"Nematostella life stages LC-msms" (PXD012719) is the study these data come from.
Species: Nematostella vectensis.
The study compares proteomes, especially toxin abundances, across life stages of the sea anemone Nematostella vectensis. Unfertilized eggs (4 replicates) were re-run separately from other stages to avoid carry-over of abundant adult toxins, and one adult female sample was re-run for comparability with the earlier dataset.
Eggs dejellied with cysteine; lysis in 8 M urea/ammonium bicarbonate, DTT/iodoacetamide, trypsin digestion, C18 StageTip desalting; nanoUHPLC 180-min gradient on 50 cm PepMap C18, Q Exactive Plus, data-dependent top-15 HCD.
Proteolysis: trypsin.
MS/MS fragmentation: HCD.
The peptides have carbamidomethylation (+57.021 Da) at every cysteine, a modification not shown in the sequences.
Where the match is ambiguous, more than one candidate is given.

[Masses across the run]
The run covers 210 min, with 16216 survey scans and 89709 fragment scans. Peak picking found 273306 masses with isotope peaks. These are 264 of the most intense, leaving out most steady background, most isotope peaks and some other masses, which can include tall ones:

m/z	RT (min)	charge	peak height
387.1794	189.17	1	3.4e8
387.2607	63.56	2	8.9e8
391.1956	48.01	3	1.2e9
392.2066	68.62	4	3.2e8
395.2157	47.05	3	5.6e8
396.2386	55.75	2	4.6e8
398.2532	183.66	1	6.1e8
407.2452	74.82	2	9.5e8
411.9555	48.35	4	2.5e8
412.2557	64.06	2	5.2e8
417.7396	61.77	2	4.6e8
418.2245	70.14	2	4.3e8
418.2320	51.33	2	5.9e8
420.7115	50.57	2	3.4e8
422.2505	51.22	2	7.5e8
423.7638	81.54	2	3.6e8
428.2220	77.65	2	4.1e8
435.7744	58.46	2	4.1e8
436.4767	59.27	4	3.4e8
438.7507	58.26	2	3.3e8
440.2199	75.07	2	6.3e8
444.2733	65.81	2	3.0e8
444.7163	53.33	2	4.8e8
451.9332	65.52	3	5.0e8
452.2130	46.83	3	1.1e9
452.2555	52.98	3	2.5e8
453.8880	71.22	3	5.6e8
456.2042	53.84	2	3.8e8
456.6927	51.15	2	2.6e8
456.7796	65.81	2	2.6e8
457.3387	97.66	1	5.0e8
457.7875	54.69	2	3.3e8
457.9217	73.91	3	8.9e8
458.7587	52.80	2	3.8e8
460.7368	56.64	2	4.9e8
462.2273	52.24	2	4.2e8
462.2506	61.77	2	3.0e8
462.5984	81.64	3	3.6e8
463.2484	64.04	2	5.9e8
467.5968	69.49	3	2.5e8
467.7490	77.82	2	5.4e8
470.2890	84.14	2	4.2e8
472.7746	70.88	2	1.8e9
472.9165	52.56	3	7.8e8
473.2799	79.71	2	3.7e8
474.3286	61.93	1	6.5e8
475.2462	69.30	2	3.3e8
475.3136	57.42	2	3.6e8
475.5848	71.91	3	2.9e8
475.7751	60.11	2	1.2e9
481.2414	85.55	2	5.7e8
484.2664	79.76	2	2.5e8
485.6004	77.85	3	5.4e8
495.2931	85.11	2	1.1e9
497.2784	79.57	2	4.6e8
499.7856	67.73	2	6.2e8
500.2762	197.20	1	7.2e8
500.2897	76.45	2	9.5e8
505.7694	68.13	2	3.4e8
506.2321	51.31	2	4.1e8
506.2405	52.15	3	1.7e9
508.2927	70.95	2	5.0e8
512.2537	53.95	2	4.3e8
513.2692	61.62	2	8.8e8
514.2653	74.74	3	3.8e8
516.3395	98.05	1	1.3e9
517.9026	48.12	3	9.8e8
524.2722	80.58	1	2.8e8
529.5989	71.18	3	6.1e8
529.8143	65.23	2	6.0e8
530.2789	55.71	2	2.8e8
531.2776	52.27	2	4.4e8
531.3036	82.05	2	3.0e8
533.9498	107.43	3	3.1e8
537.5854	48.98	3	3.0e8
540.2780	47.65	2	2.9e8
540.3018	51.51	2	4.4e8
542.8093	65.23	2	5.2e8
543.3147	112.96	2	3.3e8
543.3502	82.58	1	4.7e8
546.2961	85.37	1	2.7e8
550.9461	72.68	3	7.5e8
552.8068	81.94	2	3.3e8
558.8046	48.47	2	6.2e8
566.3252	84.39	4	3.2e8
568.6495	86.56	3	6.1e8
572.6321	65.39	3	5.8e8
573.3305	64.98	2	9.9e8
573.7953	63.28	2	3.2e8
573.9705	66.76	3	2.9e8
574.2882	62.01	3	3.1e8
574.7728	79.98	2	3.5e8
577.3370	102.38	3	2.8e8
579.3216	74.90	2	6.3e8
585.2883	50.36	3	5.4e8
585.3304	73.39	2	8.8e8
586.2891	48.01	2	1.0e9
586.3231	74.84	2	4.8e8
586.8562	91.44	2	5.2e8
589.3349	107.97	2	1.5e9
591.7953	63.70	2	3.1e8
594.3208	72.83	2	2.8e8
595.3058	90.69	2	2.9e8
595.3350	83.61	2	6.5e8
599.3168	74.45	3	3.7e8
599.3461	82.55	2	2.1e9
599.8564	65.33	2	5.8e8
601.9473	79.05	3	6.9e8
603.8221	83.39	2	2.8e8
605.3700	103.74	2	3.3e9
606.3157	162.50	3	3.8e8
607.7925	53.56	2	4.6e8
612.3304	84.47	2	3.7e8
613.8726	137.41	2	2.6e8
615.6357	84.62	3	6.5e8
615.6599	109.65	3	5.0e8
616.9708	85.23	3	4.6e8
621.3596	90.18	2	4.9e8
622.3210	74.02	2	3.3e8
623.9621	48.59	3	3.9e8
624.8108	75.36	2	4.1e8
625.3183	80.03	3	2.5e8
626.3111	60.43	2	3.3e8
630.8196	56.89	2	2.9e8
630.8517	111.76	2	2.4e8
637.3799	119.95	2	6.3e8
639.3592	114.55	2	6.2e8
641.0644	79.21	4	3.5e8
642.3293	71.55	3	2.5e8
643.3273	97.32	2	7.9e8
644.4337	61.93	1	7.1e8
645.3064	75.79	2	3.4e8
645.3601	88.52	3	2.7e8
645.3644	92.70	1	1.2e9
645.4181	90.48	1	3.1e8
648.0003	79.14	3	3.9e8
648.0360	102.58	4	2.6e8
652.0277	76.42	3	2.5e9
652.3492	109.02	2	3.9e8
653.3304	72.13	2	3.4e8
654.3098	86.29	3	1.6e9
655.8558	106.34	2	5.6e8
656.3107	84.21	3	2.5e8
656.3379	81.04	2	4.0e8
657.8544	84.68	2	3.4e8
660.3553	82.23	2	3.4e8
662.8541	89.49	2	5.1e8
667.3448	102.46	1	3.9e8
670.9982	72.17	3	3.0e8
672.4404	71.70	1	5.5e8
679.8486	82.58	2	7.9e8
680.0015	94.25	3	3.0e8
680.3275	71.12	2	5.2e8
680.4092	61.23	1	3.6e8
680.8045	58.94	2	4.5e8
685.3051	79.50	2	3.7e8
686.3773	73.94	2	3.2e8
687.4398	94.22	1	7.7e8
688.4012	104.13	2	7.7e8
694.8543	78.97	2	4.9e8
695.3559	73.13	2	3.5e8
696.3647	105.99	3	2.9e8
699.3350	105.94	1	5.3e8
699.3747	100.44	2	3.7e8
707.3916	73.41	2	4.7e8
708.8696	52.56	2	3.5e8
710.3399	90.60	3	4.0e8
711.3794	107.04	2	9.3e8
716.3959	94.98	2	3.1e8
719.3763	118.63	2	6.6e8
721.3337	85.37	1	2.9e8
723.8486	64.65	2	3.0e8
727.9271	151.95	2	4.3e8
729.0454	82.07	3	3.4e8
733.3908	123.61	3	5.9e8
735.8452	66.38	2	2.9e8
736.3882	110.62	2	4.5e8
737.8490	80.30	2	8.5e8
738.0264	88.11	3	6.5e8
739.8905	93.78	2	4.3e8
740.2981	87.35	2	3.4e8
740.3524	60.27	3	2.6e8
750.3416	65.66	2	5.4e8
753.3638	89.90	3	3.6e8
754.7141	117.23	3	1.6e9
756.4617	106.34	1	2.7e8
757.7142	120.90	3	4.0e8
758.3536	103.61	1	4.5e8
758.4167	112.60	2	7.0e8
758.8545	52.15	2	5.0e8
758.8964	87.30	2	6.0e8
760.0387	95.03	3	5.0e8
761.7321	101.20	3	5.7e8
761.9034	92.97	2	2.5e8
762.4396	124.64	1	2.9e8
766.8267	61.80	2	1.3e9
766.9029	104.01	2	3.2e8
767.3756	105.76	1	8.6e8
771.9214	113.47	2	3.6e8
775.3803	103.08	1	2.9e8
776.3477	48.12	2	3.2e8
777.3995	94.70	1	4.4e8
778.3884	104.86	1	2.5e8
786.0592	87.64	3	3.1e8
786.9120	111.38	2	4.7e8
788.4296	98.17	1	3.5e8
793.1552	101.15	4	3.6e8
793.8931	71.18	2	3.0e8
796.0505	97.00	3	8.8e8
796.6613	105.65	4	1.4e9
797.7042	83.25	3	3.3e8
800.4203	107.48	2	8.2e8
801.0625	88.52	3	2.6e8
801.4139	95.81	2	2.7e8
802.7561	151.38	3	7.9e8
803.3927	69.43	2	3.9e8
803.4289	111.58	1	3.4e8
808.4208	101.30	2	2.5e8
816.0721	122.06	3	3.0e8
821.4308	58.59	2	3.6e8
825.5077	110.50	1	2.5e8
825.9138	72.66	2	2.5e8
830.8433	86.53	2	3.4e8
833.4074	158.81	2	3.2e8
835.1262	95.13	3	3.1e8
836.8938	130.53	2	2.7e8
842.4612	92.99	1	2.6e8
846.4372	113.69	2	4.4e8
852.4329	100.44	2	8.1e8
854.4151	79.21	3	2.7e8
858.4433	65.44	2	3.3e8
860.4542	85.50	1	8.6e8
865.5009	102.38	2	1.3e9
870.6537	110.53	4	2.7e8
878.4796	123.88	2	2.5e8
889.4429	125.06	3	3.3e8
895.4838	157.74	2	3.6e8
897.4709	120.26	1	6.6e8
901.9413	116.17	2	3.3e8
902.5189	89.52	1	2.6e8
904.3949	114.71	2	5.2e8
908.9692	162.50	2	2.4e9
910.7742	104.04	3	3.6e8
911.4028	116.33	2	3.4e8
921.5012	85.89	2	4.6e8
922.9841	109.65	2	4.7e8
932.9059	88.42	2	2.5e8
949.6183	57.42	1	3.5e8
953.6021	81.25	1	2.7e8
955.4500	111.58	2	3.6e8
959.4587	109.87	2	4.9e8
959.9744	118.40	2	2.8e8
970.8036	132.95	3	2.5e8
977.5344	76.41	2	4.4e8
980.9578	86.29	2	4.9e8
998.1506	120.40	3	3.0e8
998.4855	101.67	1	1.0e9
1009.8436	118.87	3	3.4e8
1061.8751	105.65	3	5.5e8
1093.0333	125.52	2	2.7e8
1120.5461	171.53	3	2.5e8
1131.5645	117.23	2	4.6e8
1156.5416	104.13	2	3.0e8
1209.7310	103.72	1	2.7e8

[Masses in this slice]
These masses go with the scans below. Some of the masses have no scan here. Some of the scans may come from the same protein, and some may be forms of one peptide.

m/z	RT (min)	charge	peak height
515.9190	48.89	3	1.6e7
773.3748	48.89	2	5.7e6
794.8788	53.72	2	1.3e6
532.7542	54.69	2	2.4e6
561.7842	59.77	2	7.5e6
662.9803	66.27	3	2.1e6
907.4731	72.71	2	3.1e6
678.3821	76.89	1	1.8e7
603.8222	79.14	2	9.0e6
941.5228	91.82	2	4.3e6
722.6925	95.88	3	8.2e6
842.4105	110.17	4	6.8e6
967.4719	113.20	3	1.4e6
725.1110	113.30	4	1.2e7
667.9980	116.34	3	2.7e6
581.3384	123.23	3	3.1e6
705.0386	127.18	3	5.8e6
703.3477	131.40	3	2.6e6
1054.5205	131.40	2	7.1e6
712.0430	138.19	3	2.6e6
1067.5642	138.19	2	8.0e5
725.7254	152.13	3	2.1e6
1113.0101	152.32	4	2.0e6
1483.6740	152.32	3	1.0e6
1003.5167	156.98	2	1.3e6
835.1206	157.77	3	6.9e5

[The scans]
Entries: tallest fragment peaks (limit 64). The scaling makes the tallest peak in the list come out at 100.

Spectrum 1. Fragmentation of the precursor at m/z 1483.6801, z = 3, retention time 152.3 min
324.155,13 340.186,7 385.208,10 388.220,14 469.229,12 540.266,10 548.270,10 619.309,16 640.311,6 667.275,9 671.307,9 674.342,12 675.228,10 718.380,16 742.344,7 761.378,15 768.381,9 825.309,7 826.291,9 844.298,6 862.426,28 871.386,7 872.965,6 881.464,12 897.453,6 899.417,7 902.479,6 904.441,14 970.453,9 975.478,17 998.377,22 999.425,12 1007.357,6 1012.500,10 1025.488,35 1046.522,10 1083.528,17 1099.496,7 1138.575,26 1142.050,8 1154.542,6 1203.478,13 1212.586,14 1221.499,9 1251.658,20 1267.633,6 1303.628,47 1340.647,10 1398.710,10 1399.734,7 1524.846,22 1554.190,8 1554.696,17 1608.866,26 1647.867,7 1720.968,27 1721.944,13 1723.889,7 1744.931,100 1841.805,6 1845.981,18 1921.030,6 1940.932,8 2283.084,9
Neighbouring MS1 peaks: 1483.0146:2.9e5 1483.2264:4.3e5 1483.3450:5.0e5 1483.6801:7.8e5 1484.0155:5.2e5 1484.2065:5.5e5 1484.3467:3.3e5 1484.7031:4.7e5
Matched peaks:
mz,ion
324.16,internal PPE
340.19,internal PLE
469.23,internal PLEE
540.27,internal PLEEA
667.28,internal PPEPMD
671.31,internal PLEEAM
674.34,y7
675.23,internal PMDSED
761.38,y8
862.43,y9
881.46,b8
1012.50,b9
1025.49,y10
1083.53,b10
1138.58,y11
1142.05,y21++
1212.59,b11
1251.66,y12
1303.63,y24++
1340.65,b12
1398.71,y13
1554.19,y28++
1554.70,y28++ 13C
1608.87,y15
1723.89,y16
1841.81,b16
2283.08,y21
Best candidate: LDIPLEEAMAEQPDECPPEPMDSEDPLFLLYTSGSTGQPK with an M+2 precursor (confidence 90%)

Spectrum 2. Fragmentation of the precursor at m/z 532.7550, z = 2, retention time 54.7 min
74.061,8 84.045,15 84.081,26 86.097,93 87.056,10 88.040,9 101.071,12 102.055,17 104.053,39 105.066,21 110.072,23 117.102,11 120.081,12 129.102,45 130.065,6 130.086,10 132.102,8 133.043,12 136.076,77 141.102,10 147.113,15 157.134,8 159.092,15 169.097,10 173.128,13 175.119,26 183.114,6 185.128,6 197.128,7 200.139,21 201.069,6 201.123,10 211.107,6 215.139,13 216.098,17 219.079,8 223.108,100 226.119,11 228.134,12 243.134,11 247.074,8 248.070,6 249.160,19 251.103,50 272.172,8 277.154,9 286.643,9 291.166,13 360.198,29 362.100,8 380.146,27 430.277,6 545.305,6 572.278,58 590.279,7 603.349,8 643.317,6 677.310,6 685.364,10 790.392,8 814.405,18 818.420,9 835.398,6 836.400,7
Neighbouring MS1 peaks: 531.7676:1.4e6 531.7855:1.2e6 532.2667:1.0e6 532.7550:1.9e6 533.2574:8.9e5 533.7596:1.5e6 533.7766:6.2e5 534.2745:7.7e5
Matched peaks:
mz,ion
84.08,imm K-NH3
87.06,imm N
88.04,imm D
104.05,imm M
129.10,y1-H2O
130.09,y1-NH3
147.11,y1
219.08,a2
247.07,b2
291.17,y3
362.10,b3
603.35,y6
Best candidate: MDDVVNVSGK with an M+1 precursor (confidence 45%) / MDDVVN[Deamidated]VSGK (confidence 10%)

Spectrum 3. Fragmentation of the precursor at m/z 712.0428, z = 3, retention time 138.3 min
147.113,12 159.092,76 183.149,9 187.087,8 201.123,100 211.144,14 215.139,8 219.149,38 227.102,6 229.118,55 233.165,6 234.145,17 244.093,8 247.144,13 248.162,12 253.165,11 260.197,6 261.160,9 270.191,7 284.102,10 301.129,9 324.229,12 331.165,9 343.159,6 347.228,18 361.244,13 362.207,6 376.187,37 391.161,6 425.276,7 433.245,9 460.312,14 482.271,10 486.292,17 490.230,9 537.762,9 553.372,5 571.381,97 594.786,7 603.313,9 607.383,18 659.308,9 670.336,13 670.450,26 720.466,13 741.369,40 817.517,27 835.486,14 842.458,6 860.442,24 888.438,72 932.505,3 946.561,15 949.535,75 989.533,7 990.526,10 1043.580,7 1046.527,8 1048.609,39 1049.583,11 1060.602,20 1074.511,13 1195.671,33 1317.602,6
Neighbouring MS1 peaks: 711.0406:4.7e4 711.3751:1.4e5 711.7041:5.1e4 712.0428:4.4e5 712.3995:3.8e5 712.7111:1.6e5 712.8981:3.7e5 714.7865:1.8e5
Matched peaks:
mz,ion
147.11,y1
159.09,imm W
183.15,internal PL-CO
211.14,internal PL
215.14,internal LT
219.15,internal FV-CO
244.09,internal NE
247.14,internal FV
248.16,y2
253.17,b2-NH3
270.19,b2
301.13,internal WN
324.23,internal PLL
361.24,y3
376.19,internal EFV
391.16,internal NEF
425.28,internal PLLT
482.27,b4
490.23,internal NEFV
537.76,b9++
553.37,y5-H2O
571.38,y5
594.79,b10++
659.31,b11++
670.34,b6
670.45,y6
741.37,b7
817.52,y7
860.44,a8
888.44,b8
946.56,y8
1043.58,y9-NH3
1046.53,a9
1060.60,y9
1074.51,b9
1317.60,b11
Best candidate: LRPDGMAFWNEFVPLLTK (confidence 99%)

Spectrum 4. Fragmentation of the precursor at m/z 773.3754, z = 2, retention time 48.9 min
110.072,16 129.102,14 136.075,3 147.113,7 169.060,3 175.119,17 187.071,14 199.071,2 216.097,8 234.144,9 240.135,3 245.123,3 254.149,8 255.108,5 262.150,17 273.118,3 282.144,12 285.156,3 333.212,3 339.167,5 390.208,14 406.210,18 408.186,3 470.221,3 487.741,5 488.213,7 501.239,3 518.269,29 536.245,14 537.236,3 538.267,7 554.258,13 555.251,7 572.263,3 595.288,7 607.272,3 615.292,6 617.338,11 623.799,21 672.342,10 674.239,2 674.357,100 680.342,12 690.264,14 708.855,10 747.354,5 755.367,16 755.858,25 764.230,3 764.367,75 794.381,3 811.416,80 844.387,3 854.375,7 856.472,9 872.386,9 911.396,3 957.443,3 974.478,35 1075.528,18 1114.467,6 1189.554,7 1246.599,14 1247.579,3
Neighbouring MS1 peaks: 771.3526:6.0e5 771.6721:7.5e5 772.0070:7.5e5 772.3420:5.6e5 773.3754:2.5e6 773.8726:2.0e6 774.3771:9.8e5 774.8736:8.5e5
Matched peaks:
mz,ion
110.07,imm H
136.08,imm Y
169.06,b2-H2O
175.12,y1
187.07,b2
216.10,internal NT
245.12,y2-NH3
255.11,internal GNT-H2O
262.15,y2
273.12,internal GNT
282.14,b3-H2O
285.16,internal LGN
339.17,b4-H2O
390.21,y3
406.21,y7++
487.74,y8++
501.24,y4-NH3
518.27,y4
538.27,y9++
554.26,b6-H2O
572.26,b6
595.29,y10++
615.29,y11-NH3++
617.34,y5
623.80,y11++
674.36,y6
680.34,y12++
708.86,y13++
764.37,prec-H2O++
794.38,y7-NH3
811.42,y7
854.38,b8-H2O
872.39,b8
911.40,b9-H2O
957.44,y8-NH3
974.48,y8
1075.53,y9
1246.60,y11
Best candidate: EGLGNTYHGVQQSR (confidence 99%)

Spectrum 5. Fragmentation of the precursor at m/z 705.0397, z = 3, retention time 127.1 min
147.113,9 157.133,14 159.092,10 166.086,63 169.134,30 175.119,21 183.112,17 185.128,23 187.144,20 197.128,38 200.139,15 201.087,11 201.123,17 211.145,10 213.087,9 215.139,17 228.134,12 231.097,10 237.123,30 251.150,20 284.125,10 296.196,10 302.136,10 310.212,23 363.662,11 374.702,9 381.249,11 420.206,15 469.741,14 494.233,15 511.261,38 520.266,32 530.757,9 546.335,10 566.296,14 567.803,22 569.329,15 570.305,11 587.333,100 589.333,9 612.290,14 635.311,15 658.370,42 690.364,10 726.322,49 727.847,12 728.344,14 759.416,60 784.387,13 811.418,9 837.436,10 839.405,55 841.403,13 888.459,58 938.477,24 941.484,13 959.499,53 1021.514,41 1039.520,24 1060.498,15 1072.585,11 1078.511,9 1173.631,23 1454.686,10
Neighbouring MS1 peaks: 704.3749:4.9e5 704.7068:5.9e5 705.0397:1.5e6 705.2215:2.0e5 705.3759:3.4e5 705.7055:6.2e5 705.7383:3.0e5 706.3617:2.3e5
Matched peaks:
mz,ion
157.13,internal LA-CO
175.12,y1
183.11,internal LS-H2O
185.13,internal LA
187.14,internal TL-CO
197.13,internal TL-H2O
201.09,internal AE
201.12,internal LS
213.09,internal ET-H2O
215.14,internal TL
231.10,internal ET
251.15,b2
284.13,internal AET-H2O
302.14,internal AET
363.66,b6++
420.21,b7++
469.74,b8++
511.26,b9-H2O++
520.27,b9++
566.30,b5
567.80,b10-H2O++
570.31,y5-NH3
587.33,y5
658.37,y6
726.32,b6
759.42,y7
811.42,b15++
839.41,b7
888.46,y8
938.48,b8
941.48,y9-H2O
959.50,y9
1021.51,b9-H2O
1039.52,b9
1072.59,y10
1173.63,y11
Best candidate: HLSVECIVTLAETAPAMIR with an M+2 precursor (confidence 99%)

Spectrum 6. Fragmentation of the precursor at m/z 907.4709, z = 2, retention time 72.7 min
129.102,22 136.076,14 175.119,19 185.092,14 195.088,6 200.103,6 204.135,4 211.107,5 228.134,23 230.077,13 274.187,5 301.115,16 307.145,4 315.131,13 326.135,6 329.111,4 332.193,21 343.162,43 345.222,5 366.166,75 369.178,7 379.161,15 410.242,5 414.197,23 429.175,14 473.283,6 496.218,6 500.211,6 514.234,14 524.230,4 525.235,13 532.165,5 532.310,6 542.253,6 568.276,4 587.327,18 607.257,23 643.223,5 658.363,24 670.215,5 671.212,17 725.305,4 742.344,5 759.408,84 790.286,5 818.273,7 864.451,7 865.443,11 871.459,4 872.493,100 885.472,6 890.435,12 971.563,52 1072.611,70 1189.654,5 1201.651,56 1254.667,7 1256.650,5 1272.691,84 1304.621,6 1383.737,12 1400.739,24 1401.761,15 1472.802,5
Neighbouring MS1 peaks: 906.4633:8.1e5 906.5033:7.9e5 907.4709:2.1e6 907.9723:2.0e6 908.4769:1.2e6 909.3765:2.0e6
Matched peaks:
mz,ion
175.12,y1
200.10,internal AQ
211.11,b2-NH3
228.13,b2
230.08,internal ND
274.19,y2
301.12,internal NDA
315.13,internal DAQ
326.14,b3-NH3
343.16,b3
345.22,y3
414.20,b4
429.18,internal NDAQ
473.28,y4
525.24,b5-NH3
542.25,b5
587.33,y5
658.36,y6
725.31,b7-NH3
742.34,b7
759.41,y7
872.49,y8
971.56,y9
1072.61,y10
1201.65,y11
1254.67,y12-H2O
1272.69,y12
1400.74,y13
Best candidate: INDAQAETVITANQAVR (confidence 99%)

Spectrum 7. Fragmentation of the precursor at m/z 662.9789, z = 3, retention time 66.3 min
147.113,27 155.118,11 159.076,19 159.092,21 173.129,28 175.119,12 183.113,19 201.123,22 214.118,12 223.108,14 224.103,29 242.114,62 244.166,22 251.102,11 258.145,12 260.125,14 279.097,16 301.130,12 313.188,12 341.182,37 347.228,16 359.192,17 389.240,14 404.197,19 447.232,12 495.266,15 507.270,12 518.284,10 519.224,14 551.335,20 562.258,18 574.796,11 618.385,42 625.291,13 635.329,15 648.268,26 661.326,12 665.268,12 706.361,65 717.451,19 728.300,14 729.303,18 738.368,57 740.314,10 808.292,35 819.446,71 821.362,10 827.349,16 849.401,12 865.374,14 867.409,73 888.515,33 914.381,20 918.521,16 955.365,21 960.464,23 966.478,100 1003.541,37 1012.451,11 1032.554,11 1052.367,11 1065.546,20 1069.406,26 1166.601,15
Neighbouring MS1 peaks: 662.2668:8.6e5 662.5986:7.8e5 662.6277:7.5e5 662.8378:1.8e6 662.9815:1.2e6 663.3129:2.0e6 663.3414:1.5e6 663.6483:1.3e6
Matched peaks:
mz,ion
147.11,y1
244.17,y2
313.19,internal GAAL
404.20,y3
507.27,b5
519.22,y4
635.33,b7
648.27,y5
661.33,b13-H2O++
706.36,b8
808.29,y6
819.45,b9
918.52,b10
955.37,y7
1032.55,b11
1052.37,y8-NH3
1069.41,y8
Best candidate: VQAHAGAALVNFCEDCPK (confidence 99%)

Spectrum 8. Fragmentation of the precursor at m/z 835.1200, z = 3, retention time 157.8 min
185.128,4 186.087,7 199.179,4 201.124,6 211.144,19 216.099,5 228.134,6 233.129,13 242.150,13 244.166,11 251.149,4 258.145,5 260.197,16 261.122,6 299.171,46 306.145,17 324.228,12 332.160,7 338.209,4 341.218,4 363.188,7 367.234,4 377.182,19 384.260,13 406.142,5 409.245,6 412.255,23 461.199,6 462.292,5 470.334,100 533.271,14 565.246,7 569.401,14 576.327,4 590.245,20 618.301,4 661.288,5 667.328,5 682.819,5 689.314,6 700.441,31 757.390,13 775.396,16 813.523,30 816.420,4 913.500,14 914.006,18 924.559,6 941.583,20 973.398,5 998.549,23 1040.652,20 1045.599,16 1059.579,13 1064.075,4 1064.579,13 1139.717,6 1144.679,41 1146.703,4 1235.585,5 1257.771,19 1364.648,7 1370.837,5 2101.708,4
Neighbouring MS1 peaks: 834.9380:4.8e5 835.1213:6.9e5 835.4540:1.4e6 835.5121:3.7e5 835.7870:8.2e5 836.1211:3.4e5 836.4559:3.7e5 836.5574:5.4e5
Matched peaks:
mz,ion
260.20,y2
324.23,internal PLL
332.16,internal APY
341.22,internal VQL
461.20,internal PYAE
470.33,y4
569.40,y5
590.25,internal PYAEE
618.30,b11++
682.82,b12++
689.31,internal PYAEEV
700.44,y6
757.39,b7-H2O
775.40,b7
813.52,y7
924.56,y8-NH3
941.58,y8
1040.65,y9
1139.72,y10
1235.59,b11
1364.65,b12
Best candidate: ELKEGFAPYAEEVVQLMVPLLK (confidence 90%)

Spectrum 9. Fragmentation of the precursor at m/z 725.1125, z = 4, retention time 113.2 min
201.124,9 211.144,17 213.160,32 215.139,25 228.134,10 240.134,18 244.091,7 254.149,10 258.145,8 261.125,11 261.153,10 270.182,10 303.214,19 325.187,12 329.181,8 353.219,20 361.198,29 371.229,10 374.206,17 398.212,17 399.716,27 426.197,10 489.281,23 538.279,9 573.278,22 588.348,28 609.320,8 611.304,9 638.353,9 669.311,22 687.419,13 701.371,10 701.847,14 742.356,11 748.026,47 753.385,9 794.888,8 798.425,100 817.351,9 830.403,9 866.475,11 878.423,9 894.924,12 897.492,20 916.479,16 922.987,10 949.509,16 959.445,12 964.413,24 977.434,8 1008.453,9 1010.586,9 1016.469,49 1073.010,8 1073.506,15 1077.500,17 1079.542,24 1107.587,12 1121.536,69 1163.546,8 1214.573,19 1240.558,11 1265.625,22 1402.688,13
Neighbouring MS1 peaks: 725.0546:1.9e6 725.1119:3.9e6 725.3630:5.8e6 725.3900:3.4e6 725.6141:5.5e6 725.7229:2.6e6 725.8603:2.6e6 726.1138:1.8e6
Matched peaks:
mz,ion
201.12,internal TV
211.14,internal PI
213.16,b2
228.13,internal IN
240.13,internal EK-H2O
244.09,internal NE
258.15,internal EK
270.18,b3
303.21,y2
325.19,internal PIN
353.22,b4-H2O
371.23,b4
489.28,y4
588.35,y5
638.35,b7-H2O
687.42,y6
701.85,y11++
748.03,y18+++
794.89,y12++
830.40,y13++
894.92,y14++
916.48,y8
959.45,y15++
1016.47,y16++
1073.01,y17++
1073.51,y17++ 13C
1079.54,y9
1121.54,y18++
1214.57,y20++
1265.63,y10
1402.69,y11
Best candidate: VLGTVGEPINEEAWHWYNDVVGEKR (confidence 99%)

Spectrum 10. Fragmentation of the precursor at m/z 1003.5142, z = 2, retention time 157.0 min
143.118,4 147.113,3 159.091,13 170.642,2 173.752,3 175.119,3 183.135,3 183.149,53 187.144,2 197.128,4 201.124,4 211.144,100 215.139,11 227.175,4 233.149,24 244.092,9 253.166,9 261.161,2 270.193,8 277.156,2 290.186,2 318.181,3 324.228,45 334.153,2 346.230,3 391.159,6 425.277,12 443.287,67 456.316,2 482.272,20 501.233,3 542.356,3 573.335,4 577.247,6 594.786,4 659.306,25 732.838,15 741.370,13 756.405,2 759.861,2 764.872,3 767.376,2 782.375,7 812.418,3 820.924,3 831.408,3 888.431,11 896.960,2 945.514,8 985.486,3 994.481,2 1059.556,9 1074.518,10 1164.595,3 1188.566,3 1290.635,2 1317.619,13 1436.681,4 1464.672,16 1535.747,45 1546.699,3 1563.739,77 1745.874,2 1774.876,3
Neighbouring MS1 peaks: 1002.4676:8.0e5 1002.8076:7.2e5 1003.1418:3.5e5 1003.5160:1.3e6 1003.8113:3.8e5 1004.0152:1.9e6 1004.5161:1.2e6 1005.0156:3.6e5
Against scan 3, the neutral mass is about 128.09 Da lighter. Shared peaks include scan 3's b2, b4, b7, b9, b10++ and b11++. Moved by the same mass: scan 3's y3 to 233.15 (y2 here), y5 to 443.29 (y4 here), y6 to 542.36 (y5 here).
Matched peaks:
mz,ion
159.09,imm W
183.15,internal PL-CO
197.13,internal VP
211.14,internal PL
215.14,y2-H2O
227.18,internal LL
233.15,y2
244.09,internal NE
253.17,b2-NH3
270.19,b2
324.23,internal PLL
334.15,internal FW
346.23,y3
391.16,internal NEF
425.28,y4-H2O
443.29,y4
482.27,b4
542.36,y5
594.79,b10++
659.31,b11++
732.84,b12++
741.37,b7
782.38,b13++
1074.52,b9
1188.57,b10
1436.68,a12
1464.67,b12
1535.75,a13
1563.74,b13
Best candidate: LRPDGMAFWNEFVPLLT (confidence 99%)

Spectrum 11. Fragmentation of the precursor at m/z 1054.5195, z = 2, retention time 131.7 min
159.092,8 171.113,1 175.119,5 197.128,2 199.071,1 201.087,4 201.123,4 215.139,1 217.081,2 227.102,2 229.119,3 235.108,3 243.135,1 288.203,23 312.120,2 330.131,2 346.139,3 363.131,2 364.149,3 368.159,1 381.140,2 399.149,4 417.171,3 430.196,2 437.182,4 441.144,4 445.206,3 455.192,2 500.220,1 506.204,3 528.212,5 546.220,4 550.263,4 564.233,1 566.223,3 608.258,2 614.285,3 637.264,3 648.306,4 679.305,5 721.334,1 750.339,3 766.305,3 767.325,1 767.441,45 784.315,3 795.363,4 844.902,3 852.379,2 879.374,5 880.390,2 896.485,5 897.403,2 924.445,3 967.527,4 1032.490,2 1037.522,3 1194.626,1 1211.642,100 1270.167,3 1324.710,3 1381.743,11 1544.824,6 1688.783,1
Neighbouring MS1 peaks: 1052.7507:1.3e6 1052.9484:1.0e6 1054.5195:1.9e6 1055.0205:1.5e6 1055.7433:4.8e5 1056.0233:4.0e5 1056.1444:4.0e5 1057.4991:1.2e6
Matched peaks:
mz,ion
171.11,internal GI
175.12,y1
199.07,internal ES-H2O
201.09,b2
201.12,internal DL-CO
217.08,internal ES
227.10,internal EP
229.12,internal DL
235.11,internal SF
288.20,y2
312.12,b3-H2O
330.13,b3
346.14,internal ESF-H2O
364.15,internal ESF
368.16,internal FYG
399.15,b4-H2O
445.21,internal PFAE
455.19,internal SFYG
546.22,b5-H2O
564.23,b5
766.31,b7-H2O
767.44,y7
784.32,b7
896.49,y8
897.40,b8
967.53,y9
1194.63,y11-NH3
1211.64,y11
1324.71,y12
1381.74,y13
1544.82,y14
Best candidate: EAESFYGIPFAEPPIGDLR (confidence 99%)

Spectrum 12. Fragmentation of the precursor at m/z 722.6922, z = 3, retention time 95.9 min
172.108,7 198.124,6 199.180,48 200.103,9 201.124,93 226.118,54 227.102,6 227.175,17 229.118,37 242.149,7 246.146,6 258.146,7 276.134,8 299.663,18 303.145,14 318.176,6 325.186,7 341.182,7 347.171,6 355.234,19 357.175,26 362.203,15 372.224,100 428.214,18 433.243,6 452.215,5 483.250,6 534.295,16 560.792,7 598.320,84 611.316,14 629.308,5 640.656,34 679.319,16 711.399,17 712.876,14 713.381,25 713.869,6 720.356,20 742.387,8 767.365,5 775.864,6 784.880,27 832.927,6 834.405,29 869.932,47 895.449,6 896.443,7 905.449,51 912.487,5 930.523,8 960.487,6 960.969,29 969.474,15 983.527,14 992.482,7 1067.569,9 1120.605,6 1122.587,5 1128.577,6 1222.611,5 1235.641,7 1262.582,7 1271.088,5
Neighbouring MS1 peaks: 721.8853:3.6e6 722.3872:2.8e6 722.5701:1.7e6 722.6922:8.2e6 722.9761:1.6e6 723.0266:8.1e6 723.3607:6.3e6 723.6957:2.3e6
Matched peaks:
mz,ion
172.11,internal QA-CO
200.10,internal QA
201.12,a2
229.12,b2
242.15,internal IQ
258.15,y2-NH3
357.18,b3
362.20,y3
428.21,b4
433.24,y4
560.79,y10++
598.32,b6
611.32,y11++
720.36,y13++
775.86,y14-H2O++
784.88,y14++
834.41,y15++
869.93,y16++
896.44,y17-H2O++
905.45,y17++
960.49,y18-H2O++
960.97,y18-NH3++
969.47,y18++
983.53,y9
Best candidate: DIQAAVESMTHSVNHLASQK (confidence 99%)

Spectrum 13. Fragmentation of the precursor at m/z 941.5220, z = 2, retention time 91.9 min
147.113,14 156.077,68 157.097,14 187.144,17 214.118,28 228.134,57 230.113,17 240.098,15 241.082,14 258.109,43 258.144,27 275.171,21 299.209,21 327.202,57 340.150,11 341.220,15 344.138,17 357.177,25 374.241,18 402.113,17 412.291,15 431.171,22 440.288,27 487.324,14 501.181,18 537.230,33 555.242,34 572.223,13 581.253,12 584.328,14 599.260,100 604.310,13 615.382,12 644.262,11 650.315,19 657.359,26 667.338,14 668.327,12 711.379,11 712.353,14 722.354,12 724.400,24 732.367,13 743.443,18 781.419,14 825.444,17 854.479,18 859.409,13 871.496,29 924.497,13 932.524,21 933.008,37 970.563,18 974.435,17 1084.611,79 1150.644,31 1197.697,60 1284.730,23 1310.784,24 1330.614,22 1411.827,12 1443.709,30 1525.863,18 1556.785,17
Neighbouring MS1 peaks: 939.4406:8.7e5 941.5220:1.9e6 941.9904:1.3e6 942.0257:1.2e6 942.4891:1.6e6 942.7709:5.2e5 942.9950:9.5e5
Matched peaks:
mz,ion
147.11,y1
214.12,internal VN
228.13,internal IN
230.11,a2
240.10,b2-H2O
241.08,b2-NH3
258.11,b2
258.14,y2-NH3
275.17,y2
327.20,internal INV
340.15,b3-NH3
341.22,internal LIN
357.18,b3
374.24,y3
440.29,internal LINV
487.32,y4
555.24,b5-NH3
615.38,y5
667.34,b6-H2O
668.33,b6-NH3
743.44,y6
854.48,y7-NH3
871.50,y7
932.52,prec-H2O++
933.01,prec-NH3++
970.56,y8
1084.61,y9
1197.70,y10
1310.78,y11
1411.83,y12
1525.86,y13
Best candidate: QEVNTLINVQQQLVQK (confidence 99%)

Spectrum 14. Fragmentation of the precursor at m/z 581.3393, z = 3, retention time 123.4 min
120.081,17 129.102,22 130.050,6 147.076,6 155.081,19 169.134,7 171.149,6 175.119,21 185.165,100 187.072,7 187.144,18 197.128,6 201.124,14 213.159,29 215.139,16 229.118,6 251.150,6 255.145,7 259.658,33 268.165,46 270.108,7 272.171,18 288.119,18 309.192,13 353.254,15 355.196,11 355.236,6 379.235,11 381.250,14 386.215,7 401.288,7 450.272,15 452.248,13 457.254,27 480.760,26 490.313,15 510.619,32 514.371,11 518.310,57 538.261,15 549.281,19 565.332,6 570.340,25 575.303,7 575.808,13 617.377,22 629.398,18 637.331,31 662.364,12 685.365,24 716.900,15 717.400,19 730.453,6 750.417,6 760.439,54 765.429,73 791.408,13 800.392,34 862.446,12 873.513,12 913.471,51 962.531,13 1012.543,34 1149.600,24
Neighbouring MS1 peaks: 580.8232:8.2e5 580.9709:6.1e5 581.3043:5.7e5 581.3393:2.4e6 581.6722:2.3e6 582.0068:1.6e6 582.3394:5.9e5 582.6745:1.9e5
Matched peaks:
mz,ion
175.12,y1
185.17,a2
213.16,b2
255.15,y2-NH3
268.17,internal IPG
272.17,y2
381.25,internal IPGL
386.22,y3
457.25,y4
510.62,y14+++
518.31,internal PGLLH
570.34,y5
575.30,y10++
617.38,internal PGLLHV
685.37,y6
716.90,y13++
717.40,y13++ 13C
730.45,b7
765.43,y14++
800.39,y7
913.47,y8
1012.54,y9
1149.60,y10
Best candidate: VIPGLLHVLDDLANPR (confidence 99%)
Apparently also in the isolation window: HDLTAVIEAELTCLR/3 at m/z 580.97, with b5 538.26, y4 549.28, b6 637.33, y5 662.36, b7 750.42, y6 791.41, y7 862.45

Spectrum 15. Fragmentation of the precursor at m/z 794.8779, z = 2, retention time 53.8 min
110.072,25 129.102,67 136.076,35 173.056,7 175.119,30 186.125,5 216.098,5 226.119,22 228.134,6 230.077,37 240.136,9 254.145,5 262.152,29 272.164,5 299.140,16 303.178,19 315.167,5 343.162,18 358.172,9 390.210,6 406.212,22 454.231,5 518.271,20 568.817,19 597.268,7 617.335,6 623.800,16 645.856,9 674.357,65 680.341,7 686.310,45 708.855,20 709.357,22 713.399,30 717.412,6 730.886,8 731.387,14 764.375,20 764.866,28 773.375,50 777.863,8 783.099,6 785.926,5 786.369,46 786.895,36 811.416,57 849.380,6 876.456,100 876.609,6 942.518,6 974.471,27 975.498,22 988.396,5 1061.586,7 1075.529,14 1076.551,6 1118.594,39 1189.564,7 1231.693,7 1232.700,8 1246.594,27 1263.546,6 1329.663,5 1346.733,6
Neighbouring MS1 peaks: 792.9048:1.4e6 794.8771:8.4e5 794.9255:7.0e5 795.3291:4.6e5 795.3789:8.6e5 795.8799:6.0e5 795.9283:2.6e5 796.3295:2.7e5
Against scan 4, this peptide measures about 43.00 Da heavier. The peaks in common include scan 4's y7, y7++, y8, y9, y11, y11++, y12++ and y13++. Shifted by that mass: that scan's b2 to 230.08.
Matched peaks:
mz,ion
110.07,imm H
136.08,imm Y
173.06,b1
175.12,y1
216.10,internal NT
228.13,internal VQ
230.08,b2
262.15,y2
315.17,a3
343.16,b3
390.21,y3
406.21,y7++
518.27,y4
597.27,b6-H2O
617.34,y5
623.80,y11++
674.36,y6
680.34,y12++
708.86,y13++
709.36,y13++ 13C
786.37,prec-NH3++
811.42,y7
974.47,y8
1075.53,y9
1189.56,y10
1246.59,y11
Best candidate: [Carbamyl]-EGLGNTYHGVQQSR (confidence 90%)

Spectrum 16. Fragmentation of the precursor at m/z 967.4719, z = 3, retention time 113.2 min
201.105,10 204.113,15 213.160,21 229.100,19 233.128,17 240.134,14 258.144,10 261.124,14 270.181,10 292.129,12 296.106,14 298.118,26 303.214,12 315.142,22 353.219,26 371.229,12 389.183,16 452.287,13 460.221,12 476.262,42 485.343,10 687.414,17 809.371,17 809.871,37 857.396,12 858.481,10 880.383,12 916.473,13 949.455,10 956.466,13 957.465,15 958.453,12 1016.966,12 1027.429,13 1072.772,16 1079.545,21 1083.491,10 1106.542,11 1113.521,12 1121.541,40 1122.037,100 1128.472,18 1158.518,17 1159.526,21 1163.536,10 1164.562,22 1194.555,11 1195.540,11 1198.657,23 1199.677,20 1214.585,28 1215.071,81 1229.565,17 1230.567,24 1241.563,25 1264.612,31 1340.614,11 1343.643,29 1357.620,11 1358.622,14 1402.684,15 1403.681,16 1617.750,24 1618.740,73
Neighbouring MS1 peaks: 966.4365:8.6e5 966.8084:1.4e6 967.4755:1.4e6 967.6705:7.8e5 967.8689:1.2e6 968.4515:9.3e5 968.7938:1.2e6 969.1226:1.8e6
Matched peaks:
mz,ion
213.16,b2
240.13,internal GTV-H2O
258.14,internal GTV
270.18,b3
303.21,y2
353.22,b4-H2O
371.23,b4
452.29,b5-H2O
687.41,y6
916.47,y8
1016.97,y16++
1079.55,y9
1113.52,y18-NH3++
1122.04,y18++
1215.07,y20++
1264.61,y21++
1343.64,y23++
1402.68,y11
1403.68,y11 13C
Best candidate: VLGTVGEPIN[Deamidated]EEAWHWYNDVVGEKR with an M+2 precursor (confidence 90%)

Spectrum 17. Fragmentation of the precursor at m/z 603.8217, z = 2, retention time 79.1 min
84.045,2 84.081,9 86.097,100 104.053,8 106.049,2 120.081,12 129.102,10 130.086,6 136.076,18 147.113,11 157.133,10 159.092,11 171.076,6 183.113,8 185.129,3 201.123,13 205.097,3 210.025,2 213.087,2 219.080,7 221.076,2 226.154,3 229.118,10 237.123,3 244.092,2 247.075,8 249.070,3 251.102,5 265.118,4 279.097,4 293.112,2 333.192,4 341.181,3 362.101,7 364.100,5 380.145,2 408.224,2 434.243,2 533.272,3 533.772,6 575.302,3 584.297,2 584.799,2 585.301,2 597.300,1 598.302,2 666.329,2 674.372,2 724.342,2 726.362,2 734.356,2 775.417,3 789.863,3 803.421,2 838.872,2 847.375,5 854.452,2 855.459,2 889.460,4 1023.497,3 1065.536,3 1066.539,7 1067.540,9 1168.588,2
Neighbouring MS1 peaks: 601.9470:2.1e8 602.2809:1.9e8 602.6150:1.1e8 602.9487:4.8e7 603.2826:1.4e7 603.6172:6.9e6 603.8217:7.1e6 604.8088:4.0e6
Matched peaks:
mz,ion
84.05,imm E-H2O
84.08,imm K-NH3
86.10,imm L/I
120.08,imm F
129.10,y1-H2O
130.09,y1-NH3
147.11,y1
205.10,b2
533.27,b5
575.30,y5
674.37,y6
775.42,y7
889.46,y8
Best candidate: FGINTVGLEEK (confidence 99%)

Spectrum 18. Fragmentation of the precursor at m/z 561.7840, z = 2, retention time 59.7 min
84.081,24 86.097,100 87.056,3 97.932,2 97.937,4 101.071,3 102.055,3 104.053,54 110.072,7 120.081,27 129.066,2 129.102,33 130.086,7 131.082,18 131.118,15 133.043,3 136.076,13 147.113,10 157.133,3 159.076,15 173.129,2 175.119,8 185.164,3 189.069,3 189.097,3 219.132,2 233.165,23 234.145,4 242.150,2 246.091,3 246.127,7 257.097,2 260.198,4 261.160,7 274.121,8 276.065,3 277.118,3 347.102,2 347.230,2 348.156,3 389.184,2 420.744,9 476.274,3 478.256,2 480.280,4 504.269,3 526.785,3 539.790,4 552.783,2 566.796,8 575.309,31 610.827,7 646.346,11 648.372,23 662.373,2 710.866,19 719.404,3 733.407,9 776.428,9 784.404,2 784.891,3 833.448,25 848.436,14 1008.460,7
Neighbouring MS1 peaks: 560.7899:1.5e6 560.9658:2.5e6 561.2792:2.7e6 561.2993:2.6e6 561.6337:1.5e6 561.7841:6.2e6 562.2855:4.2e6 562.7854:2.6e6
Matched peaks:
mz,ion
84.08,imm K-NH3
86.10,imm L/I
102.06,imm E
129.10,y1-H2O
130.09,y1-NH3
133.04,imm C(cam)
147.11,y1
234.15,y2
246.13,a2
274.12,b2
347.10,internal CDA
347.23,y3
476.27,y4
662.37,y6
733.41,y7
848.44,y8
1008.46,y9
Best candidate: ICDAVSELSK with an M+1 precursor (confidence 98%)

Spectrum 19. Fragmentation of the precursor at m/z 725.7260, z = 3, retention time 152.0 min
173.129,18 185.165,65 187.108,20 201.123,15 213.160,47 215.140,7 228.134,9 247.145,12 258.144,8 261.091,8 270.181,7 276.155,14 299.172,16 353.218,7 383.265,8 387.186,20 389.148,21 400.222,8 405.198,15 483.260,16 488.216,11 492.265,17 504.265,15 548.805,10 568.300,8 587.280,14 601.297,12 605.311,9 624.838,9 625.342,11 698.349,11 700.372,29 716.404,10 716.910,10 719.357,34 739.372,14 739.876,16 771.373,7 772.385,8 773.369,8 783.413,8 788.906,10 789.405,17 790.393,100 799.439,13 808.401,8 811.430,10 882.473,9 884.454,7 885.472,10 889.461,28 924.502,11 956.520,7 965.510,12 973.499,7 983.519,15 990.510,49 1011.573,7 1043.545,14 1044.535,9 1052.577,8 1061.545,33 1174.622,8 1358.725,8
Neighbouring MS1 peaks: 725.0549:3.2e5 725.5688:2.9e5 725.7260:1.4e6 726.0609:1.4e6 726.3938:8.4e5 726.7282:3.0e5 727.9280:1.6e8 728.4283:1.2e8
Matched peaks:
mz,ion
173.13,internal VT-CO
185.17,a2
201.12,internal VT
213.16,b2
215.14,internal TL
228.13,internal QV
258.14,y2-H2O
261.09,internal ME
276.16,y2
387.19,y3-H2O
389.15,internal MEQ
405.20,y3
488.22,internal VMEQ
504.27,y4
601.30,b5
605.31,y5
700.37,b6
719.36,y6
772.39,y7-H2O
773.37,y7-NH3
790.39,y7
799.44,b7
882.47,b8-H2O
889.46,y8
983.52,b9-H2O
990.51,y9
1043.55,y10-H2O
1061.55,y10
1174.62,y11
1358.73,y13-H2O
Best candidate: LVMEQVVTTLATVANTVEEK (confidence 99%)

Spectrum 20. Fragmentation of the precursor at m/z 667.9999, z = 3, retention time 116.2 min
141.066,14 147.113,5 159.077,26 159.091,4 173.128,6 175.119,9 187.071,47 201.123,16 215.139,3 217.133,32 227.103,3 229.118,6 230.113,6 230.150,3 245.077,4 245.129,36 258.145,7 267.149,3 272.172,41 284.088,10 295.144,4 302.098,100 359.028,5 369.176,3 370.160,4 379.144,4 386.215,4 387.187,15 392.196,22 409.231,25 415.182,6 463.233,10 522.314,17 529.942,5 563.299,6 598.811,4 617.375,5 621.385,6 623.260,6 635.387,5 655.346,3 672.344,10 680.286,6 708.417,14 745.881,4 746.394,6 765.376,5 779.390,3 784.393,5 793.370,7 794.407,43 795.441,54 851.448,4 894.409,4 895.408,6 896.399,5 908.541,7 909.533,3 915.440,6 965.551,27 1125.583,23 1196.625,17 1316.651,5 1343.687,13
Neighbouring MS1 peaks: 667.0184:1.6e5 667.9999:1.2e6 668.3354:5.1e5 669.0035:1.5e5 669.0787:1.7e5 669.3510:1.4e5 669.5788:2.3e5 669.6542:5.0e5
Matched peaks:
mz,ion
159.08,a2
173.13,internal IS-CO
175.12,y1
187.07,b2
201.12,internal IS
217.13,internal PF-CO
229.12,internal DL
245.08,internal ED
245.13,internal PF
258.15,internal GIS
267.15,internal FF-CO
272.17,y2
284.09,b3-H2O
295.14,internal FF
302.10,b3
379.14,internal FAC
387.19,a4
392.20,internal PFF
409.23,y3
415.18,b4
463.23,internal PFFA
522.31,y4
563.30,y10++
598.81,y11++
621.39,y5
623.26,internal PFFAC
672.34,y12++
680.29,internal PFFACG
708.42,y6
745.88,y13++
794.41,y14++
795.44,y7
908.54,y8
965.55,y9
1125.58,y10
1196.63,y11
1343.69,y12
Best candidate: GEDLPFFACGISSVIHPR (confidence 99%)

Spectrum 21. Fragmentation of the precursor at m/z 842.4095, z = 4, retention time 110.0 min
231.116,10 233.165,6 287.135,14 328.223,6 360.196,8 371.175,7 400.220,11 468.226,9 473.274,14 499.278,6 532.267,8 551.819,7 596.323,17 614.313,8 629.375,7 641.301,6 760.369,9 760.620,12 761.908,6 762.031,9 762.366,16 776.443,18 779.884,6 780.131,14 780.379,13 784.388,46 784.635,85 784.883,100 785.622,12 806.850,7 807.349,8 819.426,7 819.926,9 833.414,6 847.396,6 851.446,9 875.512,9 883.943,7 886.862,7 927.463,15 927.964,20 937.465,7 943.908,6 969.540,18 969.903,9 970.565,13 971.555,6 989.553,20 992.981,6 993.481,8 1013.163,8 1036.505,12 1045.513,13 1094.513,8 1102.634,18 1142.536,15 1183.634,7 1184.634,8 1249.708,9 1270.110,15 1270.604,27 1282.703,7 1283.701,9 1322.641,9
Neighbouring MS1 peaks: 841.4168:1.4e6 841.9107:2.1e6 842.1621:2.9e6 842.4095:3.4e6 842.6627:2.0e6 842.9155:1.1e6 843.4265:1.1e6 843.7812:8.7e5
Matched peaks:
mz,ion
231.12,b2
371.18,internal PMAA
468.23,internal PPMAA
473.27,y5
532.27,b11-H2O++
551.82,y10++
596.32,internal PPMAAK
629.38,y6
761.91,y13++
762.03,y20+++
762.37,y20+++ 13C
776.44,y7
784.39,y29++++
784.64,y29++++ 13C
784.88,y29++++ 13C2
819.43,y14++
819.93,y14++ 13C
875.51,y8
883.94,y15++
927.46,y16++
927.96,y16++ 13C
971.56,y9-H2O
989.55,y9
992.98,y17++
993.48,y17++ 13C
1013.16,y28+++
1036.51,y18++
1045.51,y29+++
1102.63,y10
1142.54,y20++
1249.71,y11
1270.11,y23++
1270.60,y23++ 13C
Best candidate: VMPPMAAKPASPDSMSEDCLFLNVFRPAGTK with an M+2 precursor (confidence 99%)

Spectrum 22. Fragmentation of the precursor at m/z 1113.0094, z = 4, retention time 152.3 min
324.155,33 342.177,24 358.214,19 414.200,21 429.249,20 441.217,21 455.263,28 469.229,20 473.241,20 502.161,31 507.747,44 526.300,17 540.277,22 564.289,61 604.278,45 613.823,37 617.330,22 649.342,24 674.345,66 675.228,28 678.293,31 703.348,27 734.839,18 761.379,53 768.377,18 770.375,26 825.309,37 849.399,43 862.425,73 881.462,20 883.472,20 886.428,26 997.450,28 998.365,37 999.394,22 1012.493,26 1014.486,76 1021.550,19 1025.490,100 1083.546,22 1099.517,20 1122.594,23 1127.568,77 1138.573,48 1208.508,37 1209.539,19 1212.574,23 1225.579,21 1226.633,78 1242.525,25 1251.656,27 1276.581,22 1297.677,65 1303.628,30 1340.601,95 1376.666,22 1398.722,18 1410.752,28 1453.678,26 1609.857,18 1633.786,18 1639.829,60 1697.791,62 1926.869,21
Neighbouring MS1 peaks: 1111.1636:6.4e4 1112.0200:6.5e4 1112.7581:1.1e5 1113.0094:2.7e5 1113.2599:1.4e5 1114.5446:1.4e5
Matched peaks:
mz,ion
324.16,internal PPE
358.21,internal PLF
429.25,y4
469.23,internal PLEE
473.24,internal DPLF
502.16,internal PDEC
617.33,y6
674.35,y7
675.23,internal PMDSED
761.38,y8
862.43,y9
881.46,b8
1012.49,b9
1025.49,y10
1083.55,b10
1138.57,y11
1212.57,b11
1251.66,y12
1303.63,y24++
1398.72,y13
Best candidate: LDIPLEEAMAEQPDECPPEPMDSEDPLFLLYTSGSTGQPK with an M+2 precursor (confidence 80%) / LDIPLEEAMAEQ[Deamidated]PDECPPEPMDSEDPLFLLYTSGSTGQPK with an M+1 precursor (confidence 5%)

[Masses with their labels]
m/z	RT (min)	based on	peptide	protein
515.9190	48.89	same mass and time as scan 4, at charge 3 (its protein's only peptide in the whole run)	EGLGNTYHGVQQSR	Uncharacterized protein (A7SI28) (rests on one peptide)
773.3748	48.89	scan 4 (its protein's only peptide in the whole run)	EGLGNTYHGVQQSR	Uncharacterized protein (A7SI28) (rests on one peptide)
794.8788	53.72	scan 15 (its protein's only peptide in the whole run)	[Carbamyl]-EGLGNTYHGVQQSR	Uncharacterized protein (A7SI28) (rests on one peptide)
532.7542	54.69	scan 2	MDDVVNVSGK with an M+1 precursor (only a guess)	Acetyl-coenzyme A synthetase (A7SAZ3), if the peptide is right
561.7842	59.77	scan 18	ICDAVSELSK with an M+1 precursor	Importin-5 (A7SKV7)
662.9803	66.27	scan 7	VQAHAGAALVNFCEDCPK	Importin-5 (A7SKV7)
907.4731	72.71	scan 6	INDAQAETVITANQAVR	Acetyl-coenzyme A synthetase (A7SAZ3)
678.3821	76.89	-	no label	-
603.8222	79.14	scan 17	FGINTVGLEEK	Importin-5 (A7SKV7)
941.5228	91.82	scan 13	QEVNTLINVQQQLVQK	L-type lectin-like domain-containing protein (A7SS96)
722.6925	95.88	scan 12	DIQAAVESMTHSVNHLASQK	L-type lectin-like domain-containing protein (A7SS96)
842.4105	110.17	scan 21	VMPPMAAKPASPDSMSEDCLFLNVFRPAGTK with an M+2 precursor	Carboxylic ester hydrolase (A7SLM2)
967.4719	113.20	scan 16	VLGTVGEPIN[Deamidated]EEAWHWYNDVVGEKR with an M+2 precursor	Acetyl-coenzyme A synthetase (A7SAZ3)
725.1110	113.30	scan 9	VLGTVGEPINEEAWHWYNDVVGEKR	Acetyl-coenzyme A synthetase (A7SAZ3)
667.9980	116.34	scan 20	GEDLPFFACGISSVIHPR	coproporphyrinogen oxidase (A7S4S5)
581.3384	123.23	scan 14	VIPGLLHVLDDLANPR	Importin-5 (A7SKV7)
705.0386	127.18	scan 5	HLSVECIVTLAETAPAMIR with an M+2 precursor	Importin-5 (A7SKV7)
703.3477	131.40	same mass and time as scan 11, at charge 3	EAESFYGIPFAEPPIGDLR	Carboxylic ester hydrolase (A7SLM2)
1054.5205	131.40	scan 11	EAESFYGIPFAEPPIGDLR	Carboxylic ester hydrolase (A7SLM2)
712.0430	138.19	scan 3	LRPDGMAFWNEFVPLLTK	Carboxylic ester hydrolase (A7SLM2)
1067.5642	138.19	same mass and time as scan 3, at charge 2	LRPDGMAFWNEFVPLLTK	Carboxylic ester hydrolase (A7SLM2)
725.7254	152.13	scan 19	LVMEQVVTTLATVANTVEEK	Importin-5 (A7SKV7)
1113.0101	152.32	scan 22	LDIPLEEAMAEQPDECPPEPMDSEDPLFLLYTSGSTGQPK with an M+2 precursor (uncertain)	Acetyl-coenzyme A synthetase (A7SAZ3)
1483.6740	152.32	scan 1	LDIPLEEAMAEQPDECPPEPMDSEDPLFLLYTSGSTGQPK with an M+2 precursor	Acetyl-coenzyme A synthetase (A7SAZ3)
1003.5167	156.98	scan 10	LRPDGMAFWNEFVPLLT	Carboxylic ester hydrolase (A7SLM2)
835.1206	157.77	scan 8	ELKEGFAPYAEEVVQLMVPLLK	Importin-5 (A7SKV7)

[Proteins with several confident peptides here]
- Scans 1, 6, 9, 16 and 22: 3 peptides of Acetyl-coenzyme A synthetase (NEMVEDRAFT_v1g187737, A7SAZ3). These scans cover residues 118-134, 173-212 and 322-346 of its 601 residues. Scan 2 may belong here too.
- Scans 3, 10, 11 and 21: 4 peptides of Carboxylic ester hydrolase (NEMVEDRAFT_v1g191125, A7SLM2). These scans cover residues 52-70, 98-128 and 534-551 of its 556 residues.
- Scans 5, 7, 8, 14, 17, 18 and 19: 7 peptides of Importin-5 (NEMVEDRAFT_v1g235624, A7SKV7). These scans cover residues 92-101, 261-279, 426-459, 491-510, 654-664 and 677-698 of its 1088 residues.
- Scans 12 and 13: 2 peptides of L-type lectin-like domain-containing protein (NEMVEDRAFT_v1g129670, A7SS96). These scans cover residues 343-358 and 392-411 of its 466 residues.